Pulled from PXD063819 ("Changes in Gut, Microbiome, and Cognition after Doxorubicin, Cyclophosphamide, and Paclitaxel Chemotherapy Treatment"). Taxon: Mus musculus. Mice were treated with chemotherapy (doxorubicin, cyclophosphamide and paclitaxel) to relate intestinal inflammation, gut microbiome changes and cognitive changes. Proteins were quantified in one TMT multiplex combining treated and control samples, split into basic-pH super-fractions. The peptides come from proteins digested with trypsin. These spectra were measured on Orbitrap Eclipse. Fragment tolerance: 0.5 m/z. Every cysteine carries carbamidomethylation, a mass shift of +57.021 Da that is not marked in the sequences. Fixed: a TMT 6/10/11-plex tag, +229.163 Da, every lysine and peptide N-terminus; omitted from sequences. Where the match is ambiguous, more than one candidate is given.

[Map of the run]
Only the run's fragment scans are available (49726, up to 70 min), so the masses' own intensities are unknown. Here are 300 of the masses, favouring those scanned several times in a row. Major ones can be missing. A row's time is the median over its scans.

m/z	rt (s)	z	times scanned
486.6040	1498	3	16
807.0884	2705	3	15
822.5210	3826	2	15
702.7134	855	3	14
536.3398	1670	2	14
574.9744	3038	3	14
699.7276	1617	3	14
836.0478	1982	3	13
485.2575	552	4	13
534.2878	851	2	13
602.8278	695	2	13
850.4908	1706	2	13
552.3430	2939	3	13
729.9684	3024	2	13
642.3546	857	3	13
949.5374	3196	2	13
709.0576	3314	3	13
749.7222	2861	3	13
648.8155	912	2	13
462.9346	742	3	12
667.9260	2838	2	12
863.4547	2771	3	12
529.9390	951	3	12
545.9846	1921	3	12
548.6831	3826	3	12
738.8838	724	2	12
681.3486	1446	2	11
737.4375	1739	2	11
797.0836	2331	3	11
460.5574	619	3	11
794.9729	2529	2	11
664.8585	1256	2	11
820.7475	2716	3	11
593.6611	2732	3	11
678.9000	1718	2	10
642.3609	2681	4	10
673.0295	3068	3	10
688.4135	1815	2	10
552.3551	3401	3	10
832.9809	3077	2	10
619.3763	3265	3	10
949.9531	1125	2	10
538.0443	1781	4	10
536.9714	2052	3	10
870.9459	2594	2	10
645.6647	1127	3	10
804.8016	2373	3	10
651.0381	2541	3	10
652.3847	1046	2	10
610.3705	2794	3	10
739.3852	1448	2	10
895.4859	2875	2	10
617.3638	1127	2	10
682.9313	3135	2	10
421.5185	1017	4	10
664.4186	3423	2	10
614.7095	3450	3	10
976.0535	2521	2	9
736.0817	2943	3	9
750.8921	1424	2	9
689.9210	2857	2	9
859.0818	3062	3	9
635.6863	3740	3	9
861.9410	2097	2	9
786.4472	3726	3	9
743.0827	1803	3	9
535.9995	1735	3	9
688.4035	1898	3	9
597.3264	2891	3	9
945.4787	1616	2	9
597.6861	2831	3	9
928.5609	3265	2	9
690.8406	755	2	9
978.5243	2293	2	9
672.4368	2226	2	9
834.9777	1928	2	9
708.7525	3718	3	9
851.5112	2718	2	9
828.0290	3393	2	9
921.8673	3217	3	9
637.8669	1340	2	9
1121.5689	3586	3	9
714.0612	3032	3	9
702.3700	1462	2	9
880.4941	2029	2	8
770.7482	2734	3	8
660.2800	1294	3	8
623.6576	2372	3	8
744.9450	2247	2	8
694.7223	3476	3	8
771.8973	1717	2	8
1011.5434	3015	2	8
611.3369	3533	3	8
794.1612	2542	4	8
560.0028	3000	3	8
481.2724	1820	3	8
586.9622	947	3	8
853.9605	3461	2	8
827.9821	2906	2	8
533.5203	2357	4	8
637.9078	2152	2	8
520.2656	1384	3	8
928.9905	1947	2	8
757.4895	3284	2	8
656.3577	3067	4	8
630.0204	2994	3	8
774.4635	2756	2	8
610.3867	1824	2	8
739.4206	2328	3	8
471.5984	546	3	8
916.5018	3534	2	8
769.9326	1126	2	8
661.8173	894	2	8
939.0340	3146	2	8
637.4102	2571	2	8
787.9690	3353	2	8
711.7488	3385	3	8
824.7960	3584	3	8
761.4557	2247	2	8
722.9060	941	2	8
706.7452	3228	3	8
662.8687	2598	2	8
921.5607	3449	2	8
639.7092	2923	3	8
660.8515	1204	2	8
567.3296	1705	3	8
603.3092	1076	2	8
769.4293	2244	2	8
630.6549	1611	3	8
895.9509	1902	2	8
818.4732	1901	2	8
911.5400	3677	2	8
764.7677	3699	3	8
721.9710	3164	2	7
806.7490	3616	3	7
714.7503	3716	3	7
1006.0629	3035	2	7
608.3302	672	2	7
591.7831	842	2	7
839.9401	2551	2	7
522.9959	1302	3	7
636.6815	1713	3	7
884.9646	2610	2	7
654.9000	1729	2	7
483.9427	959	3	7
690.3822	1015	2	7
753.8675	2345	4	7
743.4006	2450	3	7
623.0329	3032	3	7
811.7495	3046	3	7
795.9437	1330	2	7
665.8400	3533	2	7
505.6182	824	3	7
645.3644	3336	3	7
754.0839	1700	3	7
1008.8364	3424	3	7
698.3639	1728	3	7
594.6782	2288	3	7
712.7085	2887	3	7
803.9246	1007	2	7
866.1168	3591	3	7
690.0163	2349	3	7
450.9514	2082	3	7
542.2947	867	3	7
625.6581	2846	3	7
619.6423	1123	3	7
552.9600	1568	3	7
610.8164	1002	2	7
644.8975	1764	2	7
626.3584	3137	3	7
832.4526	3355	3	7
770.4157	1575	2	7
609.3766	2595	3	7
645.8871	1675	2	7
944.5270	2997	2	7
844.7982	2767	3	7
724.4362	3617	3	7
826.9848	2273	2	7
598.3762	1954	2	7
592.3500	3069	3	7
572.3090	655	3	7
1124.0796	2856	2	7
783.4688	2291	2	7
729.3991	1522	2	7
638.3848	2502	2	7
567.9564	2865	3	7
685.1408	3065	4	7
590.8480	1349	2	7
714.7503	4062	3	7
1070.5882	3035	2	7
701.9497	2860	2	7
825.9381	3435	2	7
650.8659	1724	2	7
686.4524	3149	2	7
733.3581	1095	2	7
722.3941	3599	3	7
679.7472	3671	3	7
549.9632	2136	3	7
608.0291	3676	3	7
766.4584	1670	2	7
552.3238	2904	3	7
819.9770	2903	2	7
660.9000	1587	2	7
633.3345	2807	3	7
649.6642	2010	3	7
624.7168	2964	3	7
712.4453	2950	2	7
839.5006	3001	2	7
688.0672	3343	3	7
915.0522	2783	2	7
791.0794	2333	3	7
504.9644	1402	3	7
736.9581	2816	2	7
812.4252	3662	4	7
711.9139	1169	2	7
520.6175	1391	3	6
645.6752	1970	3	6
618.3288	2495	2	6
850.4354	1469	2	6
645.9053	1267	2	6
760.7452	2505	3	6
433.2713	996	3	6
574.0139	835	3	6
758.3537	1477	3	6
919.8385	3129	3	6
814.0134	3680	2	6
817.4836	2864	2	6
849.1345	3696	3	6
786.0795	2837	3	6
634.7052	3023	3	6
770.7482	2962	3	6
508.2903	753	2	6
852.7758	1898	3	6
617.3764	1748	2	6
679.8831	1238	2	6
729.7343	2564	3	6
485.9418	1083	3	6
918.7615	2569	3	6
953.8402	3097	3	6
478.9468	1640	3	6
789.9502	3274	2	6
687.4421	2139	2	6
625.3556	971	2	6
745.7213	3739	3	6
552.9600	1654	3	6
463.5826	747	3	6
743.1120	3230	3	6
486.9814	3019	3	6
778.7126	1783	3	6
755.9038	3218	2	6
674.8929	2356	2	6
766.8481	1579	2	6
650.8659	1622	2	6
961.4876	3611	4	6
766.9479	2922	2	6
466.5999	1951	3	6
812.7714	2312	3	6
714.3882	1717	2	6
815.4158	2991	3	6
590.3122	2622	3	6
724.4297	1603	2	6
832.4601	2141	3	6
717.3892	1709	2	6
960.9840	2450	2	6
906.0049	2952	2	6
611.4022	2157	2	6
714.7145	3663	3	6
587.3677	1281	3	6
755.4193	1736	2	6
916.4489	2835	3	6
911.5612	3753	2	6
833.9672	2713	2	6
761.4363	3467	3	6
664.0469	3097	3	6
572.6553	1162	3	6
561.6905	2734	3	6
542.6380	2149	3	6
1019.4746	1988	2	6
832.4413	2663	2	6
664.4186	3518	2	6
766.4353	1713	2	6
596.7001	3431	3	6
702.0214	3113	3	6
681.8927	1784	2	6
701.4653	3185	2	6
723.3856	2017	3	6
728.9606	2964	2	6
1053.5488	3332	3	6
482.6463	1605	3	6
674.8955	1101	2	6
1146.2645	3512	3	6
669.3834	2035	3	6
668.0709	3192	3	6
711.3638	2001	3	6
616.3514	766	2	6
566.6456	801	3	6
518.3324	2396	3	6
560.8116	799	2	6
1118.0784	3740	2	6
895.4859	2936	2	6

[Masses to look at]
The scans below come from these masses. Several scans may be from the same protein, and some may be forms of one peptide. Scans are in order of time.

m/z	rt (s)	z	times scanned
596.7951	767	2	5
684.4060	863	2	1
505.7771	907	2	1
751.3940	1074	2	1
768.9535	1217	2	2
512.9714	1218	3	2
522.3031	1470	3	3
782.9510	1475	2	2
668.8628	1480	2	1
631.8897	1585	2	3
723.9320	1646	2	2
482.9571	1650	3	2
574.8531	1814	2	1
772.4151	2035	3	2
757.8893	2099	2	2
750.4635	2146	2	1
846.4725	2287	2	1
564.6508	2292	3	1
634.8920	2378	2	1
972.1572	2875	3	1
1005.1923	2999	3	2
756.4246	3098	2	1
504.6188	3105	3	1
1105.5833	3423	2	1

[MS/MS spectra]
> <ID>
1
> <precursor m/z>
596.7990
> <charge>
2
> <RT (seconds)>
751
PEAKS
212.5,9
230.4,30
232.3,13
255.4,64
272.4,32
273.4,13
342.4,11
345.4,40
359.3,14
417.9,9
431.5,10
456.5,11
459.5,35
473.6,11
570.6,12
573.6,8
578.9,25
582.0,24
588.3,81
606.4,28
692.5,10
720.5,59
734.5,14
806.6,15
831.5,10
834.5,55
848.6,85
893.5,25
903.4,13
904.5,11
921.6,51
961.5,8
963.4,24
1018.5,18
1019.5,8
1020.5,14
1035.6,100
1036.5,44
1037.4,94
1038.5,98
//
Leading candidate: DNFNNSPR
Match probability: 0.99
Fragment matches:
y2: 272.4
y3: 359.3
y4: 473.6
y6: 734.5
y7: 848.6
b1: 345.4
b2: 459.5
b3: 606.4
b4: 720.5
b5: 834.5
b6: 921.6
b7: 1018.5
y3-17: 342.4
y7-17: 831.5
b6-18: 903.4
a2: 431.5
a4: 692.5
a6: 893.5
b7 iso1: 1019.5

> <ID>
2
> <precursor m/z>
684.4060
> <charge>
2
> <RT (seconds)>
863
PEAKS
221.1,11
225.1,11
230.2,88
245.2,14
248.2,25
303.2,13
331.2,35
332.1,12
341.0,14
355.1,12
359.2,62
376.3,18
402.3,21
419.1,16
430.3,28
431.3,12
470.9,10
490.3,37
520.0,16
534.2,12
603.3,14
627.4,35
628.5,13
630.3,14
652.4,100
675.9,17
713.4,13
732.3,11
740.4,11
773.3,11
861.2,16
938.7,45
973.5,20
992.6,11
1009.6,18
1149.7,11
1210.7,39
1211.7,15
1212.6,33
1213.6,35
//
Leading candidate: EAPTLHNK
Match probability: 0.99
Fragment matches:
y1: 376.3
y2: 490.3
y3: 627.4
y4: 740.4
y6: 938.7
y7: 1009.6
b1: 359.2
b2: 430.3
b7: 992.6
a1: 331.2
a2: 402.3
a5: 713.4

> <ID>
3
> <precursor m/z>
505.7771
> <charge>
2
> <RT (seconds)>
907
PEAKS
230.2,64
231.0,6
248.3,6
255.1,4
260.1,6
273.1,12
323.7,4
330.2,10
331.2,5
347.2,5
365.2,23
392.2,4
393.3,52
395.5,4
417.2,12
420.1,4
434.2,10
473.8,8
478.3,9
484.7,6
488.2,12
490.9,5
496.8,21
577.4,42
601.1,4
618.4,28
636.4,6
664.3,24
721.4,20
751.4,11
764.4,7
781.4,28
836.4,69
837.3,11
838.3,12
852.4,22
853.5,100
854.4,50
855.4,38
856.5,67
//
Leading candidate: YLASGDR
Match probability: 0.99
Fragment matches:
y3: 347.2
y4: 434.2
y6: 618.4
b1: 393.3
b3: 577.4
b4: 664.3
b5: 721.4
b6: 836.4
y2-17: 273.1
y3-17: 330.2
y4-17: 417.2
a1: 365.2
a2: 478.3
a4: 636.4
y5-17 or b2-18: 488.2
parent-18(2+): 496.8
b6 iso1: 837.3

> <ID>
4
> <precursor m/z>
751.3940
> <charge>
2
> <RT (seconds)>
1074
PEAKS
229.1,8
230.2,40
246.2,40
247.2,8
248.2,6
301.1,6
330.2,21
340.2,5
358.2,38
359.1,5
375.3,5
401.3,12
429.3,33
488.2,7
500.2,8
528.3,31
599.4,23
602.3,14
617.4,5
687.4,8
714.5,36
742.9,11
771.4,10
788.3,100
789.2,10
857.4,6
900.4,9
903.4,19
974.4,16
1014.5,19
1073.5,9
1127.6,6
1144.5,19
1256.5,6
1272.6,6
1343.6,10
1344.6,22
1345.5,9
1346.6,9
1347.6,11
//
Leading candidate: GAALGATESEGPGR
Match probability: 0.90
Fragment matches:
y6: 602.3
y9: 903.4
y11: 1073.5
y12: 1144.5
b2: 358.2
b3: 429.3
b5: 599.4
b7: 771.4
b8: 900.4
y11-18(2+): 528.3
y12-17: 1127.6
b2-18: 340.2
a2: 330.2
a3: 401.3
b2 iso1: 359.1

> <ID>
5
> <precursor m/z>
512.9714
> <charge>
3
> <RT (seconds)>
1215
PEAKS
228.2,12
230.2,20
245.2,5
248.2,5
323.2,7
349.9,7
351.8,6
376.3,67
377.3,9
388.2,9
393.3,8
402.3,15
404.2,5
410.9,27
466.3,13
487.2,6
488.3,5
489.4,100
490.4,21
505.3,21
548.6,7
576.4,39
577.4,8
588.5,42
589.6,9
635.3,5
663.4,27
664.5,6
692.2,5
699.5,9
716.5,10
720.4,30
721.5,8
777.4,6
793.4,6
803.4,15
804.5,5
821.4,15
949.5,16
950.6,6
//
Leading candidate: SSTASGTQVLK
Match probability: 0.99
Fragment matches:
y1: 376.3
y2: 489.4
y2(2+): 245.2
y3: 588.5
y4: 716.5
b2: 404.2
b3: 505.3
b4: 576.4
b5: 663.4
b6: 720.4
b7: 821.4
b8: 949.5
y4-17: 699.5
b3-18: 487.2
b5-18(2+): 323.2
b6-18(2+): 351.8
b7-18: 803.4
b7-18(2+): 402.3
b8-18(2+): 466.3
y1 iso1: 377.3
y2 iso1: 490.4
b4 iso1: 577.4
y3 iso1: 589.6
b5 iso1: 664.5
b6 iso1: 721.5
b7-18 iso1: 804.5
b8 iso1: 950.6

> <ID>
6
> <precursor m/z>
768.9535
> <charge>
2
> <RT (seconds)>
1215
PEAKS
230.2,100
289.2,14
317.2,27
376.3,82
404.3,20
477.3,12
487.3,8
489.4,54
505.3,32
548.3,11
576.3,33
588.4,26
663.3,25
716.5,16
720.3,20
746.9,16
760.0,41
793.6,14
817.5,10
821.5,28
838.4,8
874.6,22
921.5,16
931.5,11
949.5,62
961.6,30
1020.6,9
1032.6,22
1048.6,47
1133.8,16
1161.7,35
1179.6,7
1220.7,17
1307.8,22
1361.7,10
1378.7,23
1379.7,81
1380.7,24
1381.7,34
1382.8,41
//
Same neutral mass as scan 5, at another charge and at about the same time. The peaks in common include that scan's b4, b5, b6, b7, b8, y2, y3 and y4.
Leading candidate: SSTASGTQVLK
Match probability: 0.99
Fragment matches:
y2: 489.4
y3: 588.4
y4: 716.5
y5: 817.5
y6: 874.6
y7: 961.6
y8: 1032.6
y9: 1133.8
y10: 1220.7
b1: 317.2
b2: 404.3
b3: 505.3
b4: 576.3
b5: 663.3
b6: 720.3
b7: 821.5
b8: 949.5
b9: 1048.6
b10: 1161.7
b3-18: 487.3
b8-18: 931.5
a1: 289.2
a3: 477.3
a4: 548.3
a8: 921.5
a9: 1020.6
y1 or a2: 376.3
parent-18(2+): 760.0

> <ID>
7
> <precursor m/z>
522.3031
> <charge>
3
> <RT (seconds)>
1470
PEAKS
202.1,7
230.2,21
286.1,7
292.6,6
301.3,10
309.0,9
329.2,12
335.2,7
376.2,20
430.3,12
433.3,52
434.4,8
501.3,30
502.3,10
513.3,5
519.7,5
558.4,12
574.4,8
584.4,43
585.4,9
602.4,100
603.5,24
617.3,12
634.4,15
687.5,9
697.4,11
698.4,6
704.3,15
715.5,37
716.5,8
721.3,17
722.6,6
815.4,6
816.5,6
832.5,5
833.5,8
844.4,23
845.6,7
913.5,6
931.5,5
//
Leading candidate: VTATIESNSGK
Match probability: 0.99
Fragment matches:
y1: 376.2
y2: 433.3
y4: 634.4
y5: 721.3
b1: 329.2
b2: 430.3
b3: 501.3
b4: 602.4
b5: 715.5
b6: 844.4
b7: 931.5
y4-17: 617.3
y6-18: 832.5
b4-18: 584.4
b7-18: 913.5
a1: 301.3
a4: 574.4
y2 iso1: 434.4
b4-18 iso1: 585.4
b4 iso1: 603.5
b5 iso1: 716.5
b6 iso1: 845.6

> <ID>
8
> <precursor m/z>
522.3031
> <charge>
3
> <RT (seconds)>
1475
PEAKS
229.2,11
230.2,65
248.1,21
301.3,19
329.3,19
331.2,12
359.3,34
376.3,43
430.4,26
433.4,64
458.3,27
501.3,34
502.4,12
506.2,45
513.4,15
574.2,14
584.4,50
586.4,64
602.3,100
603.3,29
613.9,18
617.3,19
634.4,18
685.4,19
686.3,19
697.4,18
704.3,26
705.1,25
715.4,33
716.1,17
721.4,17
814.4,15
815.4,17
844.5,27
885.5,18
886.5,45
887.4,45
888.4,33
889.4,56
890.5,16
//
The same precursor as scan 7 and at about the same time. Shared peaks include scan 7's b3, b4, b5, b6, y1, y2, y4 and y5.
Leading candidate: VTATIESNSGK
Match probability: 0.99
Fragment matches:
y1: 376.3
y2: 433.4
y4: 634.4
y5: 721.4
b1: 329.3
b2: 430.4
b3: 501.3
b4: 602.3
b5: 715.4
b6: 844.5
y4-17: 617.3
b5-18: 697.4
b10-18(2+): 586.4
a1: 301.3
b3 iso1: 502.4
b4 iso1: 603.3

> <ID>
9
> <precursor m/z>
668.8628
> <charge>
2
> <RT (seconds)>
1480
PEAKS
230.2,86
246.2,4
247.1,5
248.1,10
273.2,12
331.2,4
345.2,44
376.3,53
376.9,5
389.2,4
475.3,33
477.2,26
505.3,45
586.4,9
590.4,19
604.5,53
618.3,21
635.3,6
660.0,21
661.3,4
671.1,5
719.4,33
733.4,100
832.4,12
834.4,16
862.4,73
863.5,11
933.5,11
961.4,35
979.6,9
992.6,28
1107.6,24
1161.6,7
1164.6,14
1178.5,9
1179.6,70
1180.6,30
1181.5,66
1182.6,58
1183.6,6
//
Leading candidate: DCIDEVK
Match probability: 0.99
Fragment matches:
y1: 376.3
y2: 475.3
y3: 604.5
y4: 719.4
y5: 832.4
y6: 992.6
b1: 345.2
b2: 505.3
b3: 618.3
b4: 733.4
b5: 862.4
b6: 961.4
y3-18: 586.4
a2: 477.2
a3: 590.4
a5: 834.4
a6: 933.5
parent-18(2+): 660.0
b5 iso1: 863.5

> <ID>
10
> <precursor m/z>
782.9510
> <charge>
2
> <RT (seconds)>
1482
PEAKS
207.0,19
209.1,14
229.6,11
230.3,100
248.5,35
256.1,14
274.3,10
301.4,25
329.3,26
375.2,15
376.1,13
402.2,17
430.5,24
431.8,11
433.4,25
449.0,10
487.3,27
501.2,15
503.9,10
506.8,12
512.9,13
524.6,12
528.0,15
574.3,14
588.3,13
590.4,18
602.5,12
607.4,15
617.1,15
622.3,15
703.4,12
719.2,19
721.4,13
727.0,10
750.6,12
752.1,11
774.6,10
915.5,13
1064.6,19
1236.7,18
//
Same neutral mass as scan 7, in a different charge state and at about the same time. The peaks in common include that scan's b1, b4, y2 and y5.
Leading candidate: VTATIESNSGK
Match probability: 0.99
Fragment matches:
y2: 433.4
y5: 721.4
y8: 1064.6
y10: 1236.7
b1: 329.3
b4: 602.5
y5-18: 703.4
a1: 301.4
a2: 402.2
a4: 574.3

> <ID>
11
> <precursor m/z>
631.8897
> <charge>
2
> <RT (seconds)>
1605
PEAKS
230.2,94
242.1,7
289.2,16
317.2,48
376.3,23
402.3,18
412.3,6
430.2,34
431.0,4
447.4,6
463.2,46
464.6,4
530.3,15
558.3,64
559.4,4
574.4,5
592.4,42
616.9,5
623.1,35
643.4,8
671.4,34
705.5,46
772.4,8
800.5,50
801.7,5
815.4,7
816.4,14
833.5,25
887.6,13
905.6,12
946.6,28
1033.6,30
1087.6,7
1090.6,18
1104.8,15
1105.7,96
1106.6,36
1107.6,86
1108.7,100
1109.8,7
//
Leading candidate: SLQLESK
Match probability: 0.99
Fragment matches:
y1: 376.3
y2: 463.2
y3: 592.4
y4: 705.5
y5: 833.5
y6: 946.6
b1: 317.2
b2: 430.2
b3: 558.3
b4: 671.4
b5: 800.5
b6: 887.6
y3-18: 574.4
y5-18: 815.4
y5-17: 816.4
b2-18: 412.3
a1: 289.2
a2: 402.3
a3: 530.3
a4: 643.4
a5: 772.4
parent-18(2+): 623.1
b2 iso1: 431.0
b3 iso1: 559.4

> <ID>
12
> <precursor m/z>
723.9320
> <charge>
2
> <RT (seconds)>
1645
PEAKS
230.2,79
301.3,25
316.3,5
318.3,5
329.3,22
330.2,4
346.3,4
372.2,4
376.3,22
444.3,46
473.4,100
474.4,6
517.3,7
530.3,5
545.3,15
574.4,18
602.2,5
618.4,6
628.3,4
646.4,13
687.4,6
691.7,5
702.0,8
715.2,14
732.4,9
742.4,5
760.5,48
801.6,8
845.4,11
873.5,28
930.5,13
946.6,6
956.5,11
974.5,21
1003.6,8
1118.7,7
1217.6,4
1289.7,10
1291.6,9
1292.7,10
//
Leading candidate: VDTTNLTPK
Match probability: 0.99
Fragment matches:
y1: 376.3
y2: 473.4
y3: 574.4
y4: 687.4
y5: 801.6
y7: 1003.6
y8: 1118.7
b1: 329.3
b2: 444.3
b3: 545.3
b4: 646.4
b5: 760.5
b6: 873.5
b7: 974.5
b4-18: 628.3
b5-18: 742.4
b7-18: 956.5
a1: 301.3
a3: 517.3
a4: 618.4
a5: 732.4
a7: 946.6
parent-18(2+): 715.2
y2 iso1: 474.4

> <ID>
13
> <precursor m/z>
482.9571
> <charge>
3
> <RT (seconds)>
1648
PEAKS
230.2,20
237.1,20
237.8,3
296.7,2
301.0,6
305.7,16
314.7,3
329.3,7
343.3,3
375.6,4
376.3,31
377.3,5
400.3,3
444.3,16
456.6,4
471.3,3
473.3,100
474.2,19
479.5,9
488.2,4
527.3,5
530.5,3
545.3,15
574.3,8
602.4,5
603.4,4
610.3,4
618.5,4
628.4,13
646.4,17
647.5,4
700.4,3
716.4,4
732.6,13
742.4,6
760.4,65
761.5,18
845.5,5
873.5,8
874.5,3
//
Same neutral mass as scan 12, at another charge and at about the same time. The peaks in common include that scan's b2, b3, b4, b5, b6, y1, y2 and y3.
Leading candidate: VDTTNLTPK
Match probability: 0.99
Fragment matches:
y1: 376.3
y2: 473.3
y2(2+): 237.1
y3: 574.3
b1: 329.3
b2: 444.3
b3: 545.3
b4: 646.4
b5: 760.4
b6: 873.5
b4-18: 628.4
b4-18(2+): 314.7
b5-18: 742.4
y1 iso1: 377.3
y2 iso1: 474.2
b4 iso1: 647.5
b5 iso1: 761.5
b6 iso1: 874.5

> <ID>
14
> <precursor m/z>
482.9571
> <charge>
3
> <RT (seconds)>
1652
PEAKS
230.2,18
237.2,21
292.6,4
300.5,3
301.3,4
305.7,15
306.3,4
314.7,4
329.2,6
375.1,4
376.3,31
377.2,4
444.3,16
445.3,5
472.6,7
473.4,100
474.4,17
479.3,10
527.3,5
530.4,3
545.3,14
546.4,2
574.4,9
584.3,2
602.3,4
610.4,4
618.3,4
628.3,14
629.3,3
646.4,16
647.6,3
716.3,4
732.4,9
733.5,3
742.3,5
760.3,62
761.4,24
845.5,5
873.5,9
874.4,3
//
The same precursor as scan 13 and at about the same time. The peaks in common include that scan's b3, b4, b5, b6, y1, y2, y2(2+) and y3.
Leading candidate: VDTTNLTPK
Match probability: 0.99
Fragment matches:
y1: 376.3
y2: 473.4
y2(2+): 237.2
y3: 574.4
b1: 329.2
b2: 444.3
b3: 545.3
b4: 646.4
b5: 760.3
b6: 873.5
b4-18: 628.3
b4-18(2+): 314.7
a1: 301.3
a5: 732.4
y1 iso1: 377.2
b2 iso1: 445.3
y2 iso1: 474.4
b3 iso1: 546.4
b4-18 iso1: 629.3
b4 iso1: 647.6
b5 iso1: 761.4
b6 iso1: 874.4

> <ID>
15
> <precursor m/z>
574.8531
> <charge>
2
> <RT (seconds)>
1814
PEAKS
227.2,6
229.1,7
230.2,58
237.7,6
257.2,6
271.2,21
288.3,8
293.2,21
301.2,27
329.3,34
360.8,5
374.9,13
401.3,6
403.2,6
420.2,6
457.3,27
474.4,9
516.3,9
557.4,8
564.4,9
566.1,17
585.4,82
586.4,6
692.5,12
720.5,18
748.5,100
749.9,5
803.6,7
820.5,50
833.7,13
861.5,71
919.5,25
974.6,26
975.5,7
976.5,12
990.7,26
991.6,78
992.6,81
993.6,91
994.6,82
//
Leading candidate: VQQYIIR
Match probability: 0.99
Fragment matches:
y2: 288.3
y3: 401.3
y4: 564.4
y5: 692.5
y6: 820.5
b1: 329.3
b2: 457.3
b3: 585.4
b4: 748.5
b5: 861.5
b6: 974.6
y2-17: 271.2
y6-17: 803.6
a1: 301.2
a3: 557.4
a4: 720.5
parent-18(2+): 566.1
b3 iso1: 586.4
b6 iso1: 975.5

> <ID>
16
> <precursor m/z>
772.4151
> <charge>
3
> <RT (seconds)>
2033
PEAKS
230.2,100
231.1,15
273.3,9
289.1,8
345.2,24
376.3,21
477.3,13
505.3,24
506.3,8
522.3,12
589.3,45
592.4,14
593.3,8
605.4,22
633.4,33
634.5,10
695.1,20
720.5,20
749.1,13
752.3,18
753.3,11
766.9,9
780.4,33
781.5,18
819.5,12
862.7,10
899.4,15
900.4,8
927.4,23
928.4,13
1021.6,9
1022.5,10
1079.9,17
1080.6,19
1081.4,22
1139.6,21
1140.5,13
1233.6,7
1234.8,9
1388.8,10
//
Leading candidate: DCQFFPDKVQSEK
Match probability: 0.99
Fragment matches:
y1: 376.3
y2: 505.3
y3: 592.4
y4: 720.5
y5: 819.5
y6(2+): 589.3
y8: 1388.8
y8(2+): 695.1
b1: 345.2
b3: 633.4
b4: 780.4
b5: 927.4
b7: 1139.6
b8(2+): 749.1
b10(2+): 862.7
a2: 477.3
a3: 605.4
a5: 899.4
y2 iso1: 506.3
b3 iso1: 634.5
b4 iso1: 781.5
b5 iso1: 928.4
b7 iso1: 1140.5

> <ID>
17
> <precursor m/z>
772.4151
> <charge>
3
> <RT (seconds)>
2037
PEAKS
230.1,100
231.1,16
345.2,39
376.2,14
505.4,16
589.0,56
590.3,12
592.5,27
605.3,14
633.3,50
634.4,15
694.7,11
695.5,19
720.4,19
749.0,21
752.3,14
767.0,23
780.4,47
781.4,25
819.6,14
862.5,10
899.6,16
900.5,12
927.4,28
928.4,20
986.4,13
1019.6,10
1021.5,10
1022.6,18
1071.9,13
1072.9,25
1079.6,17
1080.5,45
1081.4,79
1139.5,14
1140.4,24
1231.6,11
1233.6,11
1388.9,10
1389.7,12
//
The same precursor as scan 16 and at about the same time. Shared peaks include scan 16's b10(2+), y1, y2, y3, y4, y5, y6(2+) and y8.
Leading candidate: DCQFFPDKVQSEK
Match probability: 0.99
Fragment matches:
y1: 376.2
y2: 505.4
y3: 592.5
y4: 720.4
y5: 819.6
y6(2+): 589.0
y8: 1388.9
y12(2+): 986.4
b1: 345.2
b3: 633.3
b4: 780.4
b5: 927.4
b7: 1139.5
b8(2+): 749.0
b10(2+): 862.5
a3: 605.3
a4: 752.3
b3 iso1: 634.4
b4 iso1: 781.4
b5 iso1: 928.4

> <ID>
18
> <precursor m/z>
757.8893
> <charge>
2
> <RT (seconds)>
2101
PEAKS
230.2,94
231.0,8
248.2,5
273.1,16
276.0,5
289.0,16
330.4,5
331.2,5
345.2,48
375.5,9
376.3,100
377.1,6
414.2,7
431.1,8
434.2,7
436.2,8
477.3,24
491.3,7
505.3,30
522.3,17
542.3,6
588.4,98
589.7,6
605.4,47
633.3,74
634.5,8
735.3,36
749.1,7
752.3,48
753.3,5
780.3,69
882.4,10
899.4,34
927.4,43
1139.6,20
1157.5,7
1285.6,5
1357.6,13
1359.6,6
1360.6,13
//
Compared with scan 16, this peptide measures about 800.46 Da lighter. The peaks in common include scan 16's b1, b3, b4, b5, b7 and y1. Shifted by that mass: scan 16's y8 to 588.4 (y3 here).
Leading candidate: DCQFFPDK
Match probability: 0.99
Fragment matches:
y1: 376.3
y2: 491.3
y3: 588.4
y4: 735.3
y5: 882.4
b1: 345.2
b2: 505.3
b3: 633.3
b4: 780.3
b5: 927.4
b7: 1139.6
a2: 477.3
a3: 605.4
parent-18(2+): 749.1
y1 iso1: 377.1
b3 iso1: 634.5

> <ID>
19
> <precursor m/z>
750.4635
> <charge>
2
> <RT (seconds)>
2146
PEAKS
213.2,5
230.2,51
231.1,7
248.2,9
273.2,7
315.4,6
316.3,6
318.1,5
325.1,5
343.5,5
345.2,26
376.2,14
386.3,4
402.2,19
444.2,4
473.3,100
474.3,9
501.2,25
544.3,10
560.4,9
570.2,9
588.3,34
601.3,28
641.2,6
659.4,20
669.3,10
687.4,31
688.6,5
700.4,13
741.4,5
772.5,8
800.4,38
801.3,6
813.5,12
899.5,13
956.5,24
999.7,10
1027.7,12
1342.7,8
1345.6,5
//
Leading candidate: DGVSVLVGAPK
Match probability: 0.99
Fragment matches:
y1: 376.2
y3: 544.3
y4: 601.3
y5: 700.4
y6: 813.5
y8: 999.7
b1: 345.2
b2: 402.2
b3: 501.2
b4: 588.3
b5: 687.4
b6: 800.4
b7: 899.5
b8: 956.5
b9: 1027.7
b4-18: 570.2
b5-18: 669.3
a4: 560.4
a5: 659.4
a6: 772.5
y2 or a3: 473.3
parent-18(2+): 741.4
b5 iso1: 688.6
b6 iso1: 801.3

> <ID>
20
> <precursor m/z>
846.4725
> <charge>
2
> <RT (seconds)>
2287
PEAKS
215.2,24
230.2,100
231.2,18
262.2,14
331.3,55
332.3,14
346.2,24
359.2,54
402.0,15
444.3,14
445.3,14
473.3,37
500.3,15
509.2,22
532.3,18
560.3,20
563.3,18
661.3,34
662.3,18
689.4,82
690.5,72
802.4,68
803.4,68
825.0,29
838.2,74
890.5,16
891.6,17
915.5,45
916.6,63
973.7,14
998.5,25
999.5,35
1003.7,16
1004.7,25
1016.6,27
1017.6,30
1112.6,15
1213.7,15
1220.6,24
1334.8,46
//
Leading candidate: ENSEILTITVTSR
Match probability: 0.99
Fragment matches:
y2: 262.2
y5: 563.3
y8: 890.5
y9: 1003.7
b1: 359.2
b2: 473.3
b3: 560.3
b4: 689.4
b5: 802.4
b6: 915.5
b7: 1016.6
y3-17: 346.2
y4-18: 444.3
b7-18: 998.5
b7-17: 999.5
b8-17: 1112.6
b9-17: 1213.7
a1: 331.3
a3: 532.3

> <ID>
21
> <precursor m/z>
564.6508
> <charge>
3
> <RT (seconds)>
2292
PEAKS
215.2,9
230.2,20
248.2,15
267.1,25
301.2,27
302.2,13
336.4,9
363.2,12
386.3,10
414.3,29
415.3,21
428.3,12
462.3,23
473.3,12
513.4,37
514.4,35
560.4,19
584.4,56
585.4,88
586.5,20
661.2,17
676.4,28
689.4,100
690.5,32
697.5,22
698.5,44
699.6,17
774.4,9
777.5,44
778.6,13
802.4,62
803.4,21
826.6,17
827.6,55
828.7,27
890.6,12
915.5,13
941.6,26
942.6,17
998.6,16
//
The same neutral mass as scan 20, at another charge and at about the same time. Shared peaks include scan 20's b2, b3, b4, b5, b6 and y8.
Leading candidate: ENSEILTITVTSR
Match probability: 0.99
Fragment matches:
y3: 363.2
y4: 462.3
y6: 676.4
y7: 777.5
y8: 890.6
b2: 473.3
b3: 560.4
b4: 689.4
b5: 802.4
b6: 915.5
b7-18: 998.6
a5: 774.4
b4 iso1: 690.5
y7 iso1: 778.6
b5 iso1: 803.4

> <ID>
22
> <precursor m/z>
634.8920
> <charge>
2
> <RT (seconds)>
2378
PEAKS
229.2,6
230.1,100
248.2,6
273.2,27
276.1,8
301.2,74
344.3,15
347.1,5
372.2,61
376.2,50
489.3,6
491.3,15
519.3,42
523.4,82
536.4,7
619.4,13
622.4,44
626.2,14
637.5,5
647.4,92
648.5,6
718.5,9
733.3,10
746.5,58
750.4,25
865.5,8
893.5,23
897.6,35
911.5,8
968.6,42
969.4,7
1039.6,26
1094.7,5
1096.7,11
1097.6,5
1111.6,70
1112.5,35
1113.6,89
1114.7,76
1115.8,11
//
Leading candidate: AAFQVFK
Match probability: 0.99
Fragment matches:
y1: 376.2
y2: 523.4
y3: 622.4
y4: 750.4
y5: 897.6
y6: 968.6
b1: 301.2
b2: 372.2
b3: 519.3
b4: 647.4
b5: 746.5
b6: 893.5
a1: 273.2
a2: 344.3
a3: 491.3
a4: 619.4
a5: 718.5
a6: 865.5
parent-18(2+): 626.2
b4 iso1: 648.5
y6 iso1: 969.4

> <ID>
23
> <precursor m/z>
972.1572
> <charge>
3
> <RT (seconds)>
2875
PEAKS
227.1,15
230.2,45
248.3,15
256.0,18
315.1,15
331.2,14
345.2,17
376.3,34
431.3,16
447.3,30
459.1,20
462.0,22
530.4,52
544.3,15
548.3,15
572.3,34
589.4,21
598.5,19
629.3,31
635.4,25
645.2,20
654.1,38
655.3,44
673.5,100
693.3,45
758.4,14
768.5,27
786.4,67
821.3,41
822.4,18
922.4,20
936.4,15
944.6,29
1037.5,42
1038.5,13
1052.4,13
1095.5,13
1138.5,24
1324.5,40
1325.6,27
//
Leading candidate: NGEYQTDGTEILLLSDGEDSTAK
Match probability: 0.99
Fragment matches:
y1: 376.3
y2: 447.3
y3: 548.3
y4: 635.4
y7: 936.4
y9: 1138.5
b4: 693.3
b5: 821.3
b6: 922.4
b7: 1037.5
b9(2+): 598.5
b10: 1324.5
b3 or y3-18: 530.4
b5 iso1: 822.4
b7 iso1: 1038.5
b10 iso1: 1325.6

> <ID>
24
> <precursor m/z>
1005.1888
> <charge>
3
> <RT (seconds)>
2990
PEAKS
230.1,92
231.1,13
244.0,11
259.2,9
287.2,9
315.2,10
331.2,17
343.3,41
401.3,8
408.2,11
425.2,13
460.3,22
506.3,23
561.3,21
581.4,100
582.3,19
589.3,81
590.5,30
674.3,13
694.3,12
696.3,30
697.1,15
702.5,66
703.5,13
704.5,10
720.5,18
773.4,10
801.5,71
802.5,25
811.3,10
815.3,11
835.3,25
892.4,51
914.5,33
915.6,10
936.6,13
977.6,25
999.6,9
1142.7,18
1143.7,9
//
Leading candidate: TEELVLLDNGAGADAFKDDGVYSR
Match probability: 0.99
Fragment matches:
y3: 425.2
y5: 581.4
y6: 696.3
y7: 811.3
y13(2+): 815.3
y16(2+): 936.6
b1: 331.2
b2: 460.3
b3: 589.3
b4: 702.5
b5: 801.5
b5(2+): 401.3
b6: 914.5
b8: 1142.7
y3-17: 408.2
y4-18: 506.3
a3: 561.3
y5 iso1: 582.3
y6 iso1: 697.1
b4 iso1: 703.5
b5 iso1: 802.5
b6 iso1: 915.6
b8 iso1: 1143.7

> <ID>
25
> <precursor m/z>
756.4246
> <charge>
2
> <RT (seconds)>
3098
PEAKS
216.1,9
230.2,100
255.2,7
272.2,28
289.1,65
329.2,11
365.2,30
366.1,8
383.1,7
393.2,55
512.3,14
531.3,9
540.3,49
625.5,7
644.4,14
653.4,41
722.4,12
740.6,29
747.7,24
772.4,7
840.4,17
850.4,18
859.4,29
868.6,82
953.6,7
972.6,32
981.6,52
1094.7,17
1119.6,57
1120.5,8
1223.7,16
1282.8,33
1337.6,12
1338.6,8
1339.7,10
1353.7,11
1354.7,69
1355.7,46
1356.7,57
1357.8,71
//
Leading candidate: YFLSQIIENR
Match probability: 0.99
Fragment matches:
y2: 289.1
y4: 531.3
y5: 644.4
y6: 772.4
y7: 859.4
y8: 972.6
y9: 1119.6
b1: 393.2
b2: 540.3
b3: 653.4
b4: 740.6
b5: 868.6
b6: 981.6
b7: 1094.7
b8: 1223.7
b9: 1337.6
y2-17: 272.2
b4-18: 722.4
b5-18: 850.4
a1: 365.2
a2: 512.3
a3: 625.5
a5: 840.4
a6: 953.6
parent-18(2+): 747.7
y9 iso1: 1120.5
b9 iso1: 1338.6

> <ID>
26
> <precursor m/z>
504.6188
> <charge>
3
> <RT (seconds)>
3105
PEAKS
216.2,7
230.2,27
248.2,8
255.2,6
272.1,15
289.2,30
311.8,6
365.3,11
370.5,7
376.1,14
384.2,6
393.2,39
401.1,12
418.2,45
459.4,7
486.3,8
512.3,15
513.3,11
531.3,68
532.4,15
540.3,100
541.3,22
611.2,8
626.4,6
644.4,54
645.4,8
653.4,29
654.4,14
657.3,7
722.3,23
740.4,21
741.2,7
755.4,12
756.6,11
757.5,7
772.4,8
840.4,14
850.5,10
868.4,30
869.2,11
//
Same neutral mass as scan 25, at another charge and at about the same time. Shared peaks include that scan's b2, b3, b4, b5, y2, y4, y5 and y6.
Leading candidate: YFLSQIIENR
Match probability: 0.99
Fragment matches:
y2: 289.2
y3: 418.2
y4: 531.3
y5: 644.4
y6: 772.4
b1: 393.2
b2: 540.3
b3: 653.4
b4: 740.4
b5: 868.4
y2-17: 272.1
y3-17: 401.1
y5-18: 626.4
y6-17: 755.4
b4-18: 722.3
a1: 365.3
a2: 512.3
y4 iso1: 532.4
b2 iso1: 541.3
y5 iso1: 645.4
b3 iso1: 654.4
b4 iso1: 741.2
b5 iso1: 869.2

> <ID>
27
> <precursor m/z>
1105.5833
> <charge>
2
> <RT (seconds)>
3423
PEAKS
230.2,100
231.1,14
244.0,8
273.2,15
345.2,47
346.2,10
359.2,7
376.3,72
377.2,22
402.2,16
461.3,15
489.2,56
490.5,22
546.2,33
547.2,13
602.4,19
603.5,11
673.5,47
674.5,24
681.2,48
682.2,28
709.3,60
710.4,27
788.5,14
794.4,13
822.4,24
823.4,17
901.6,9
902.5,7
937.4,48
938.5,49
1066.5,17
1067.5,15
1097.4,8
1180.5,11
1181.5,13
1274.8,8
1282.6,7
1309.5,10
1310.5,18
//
Leading candidate: DGSGYIDENELDALLK
Match probability: 0.99
Fragment matches:
y1: 376.3
y3: 602.4
y4: 673.5
y5: 788.5
y6: 901.6
b1: 345.2
b2: 402.2
b3: 489.2
b4: 546.2
b5: 709.3
b6: 822.4
b7: 937.4
b8: 1066.5
b9: 1180.5
b10: 1309.5
y1-17: 359.2
a3: 461.3
a5: 681.2
a6: 794.4
parent-17(2+): 1097.4
y1 iso1: 377.2
b4 iso1: 547.2
y4 iso1: 674.5
b5 iso1: 710.4

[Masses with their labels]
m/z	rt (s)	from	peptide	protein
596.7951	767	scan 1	DNFNNSPR	Clca4a
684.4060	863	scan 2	EAPTLHNK	Clca4a
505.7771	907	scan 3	YLASGDR	Rrp9
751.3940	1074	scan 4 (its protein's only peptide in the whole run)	GAALGATESEGPGR	Hcn4 (rests on one peptide)
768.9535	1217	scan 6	SSTASGTQVLK	Itga5
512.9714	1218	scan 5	SSTASGTQVLK	Itga5
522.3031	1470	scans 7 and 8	VTATIESNSGK	Clca4a
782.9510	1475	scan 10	VTATIESNSGK	Clca4a
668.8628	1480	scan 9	DCIDEVK	Clca4a
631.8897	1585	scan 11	SLQLESK	Clca4a
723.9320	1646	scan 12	VDTTNLTPK	Clca4a
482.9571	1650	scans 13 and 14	VDTTNLTPK	Clca4a
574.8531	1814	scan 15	VQQYIIR	Clca4a
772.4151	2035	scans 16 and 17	DCQFFPDKVQSEK	Clca4a
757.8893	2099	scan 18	DCQFFPDK	Clca4a
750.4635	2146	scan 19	DGVSVLVGAPK	Itga5
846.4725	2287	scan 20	ENSEILTITVTSR	Clca4a
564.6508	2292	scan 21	ENSEILTITVTSR	Clca4a
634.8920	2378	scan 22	AAFQVFK	Clca4a
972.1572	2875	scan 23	NGEYQTDGTEILLLSDGEDSTAK	Clca4a
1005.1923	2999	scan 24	TEELVLLDNGAGADAFKDDGVYSR	Clca4a
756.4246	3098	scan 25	YFLSQIIENR	Clca4a
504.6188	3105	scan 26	YFLSQIIENR	Clca4a
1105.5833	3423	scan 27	DGSGYIDENELDALLK	Calb2

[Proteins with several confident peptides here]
- Scans 1, 2, 7, 8, 9, 10, 11, 12, 13, 14, 15, 16, 17, 18, 20, 21, 22, 23, 24, 25 and 26: 14 peptides of Calcium-activated chloride channel regulator 4A (Clca4a, Q6Q473). These scans cover residues 223-235, 259-266, 333-342, 392-428, 488-494, 574-586, 630-664, 787-793 and 803-819 of its 924 residues.
- Scans 5, 6 and 19: 2 peptides of Integrin alpha-5 (Itga5, P11688). These scans cover residues 75-85 and 904-914 of its 1053 residues.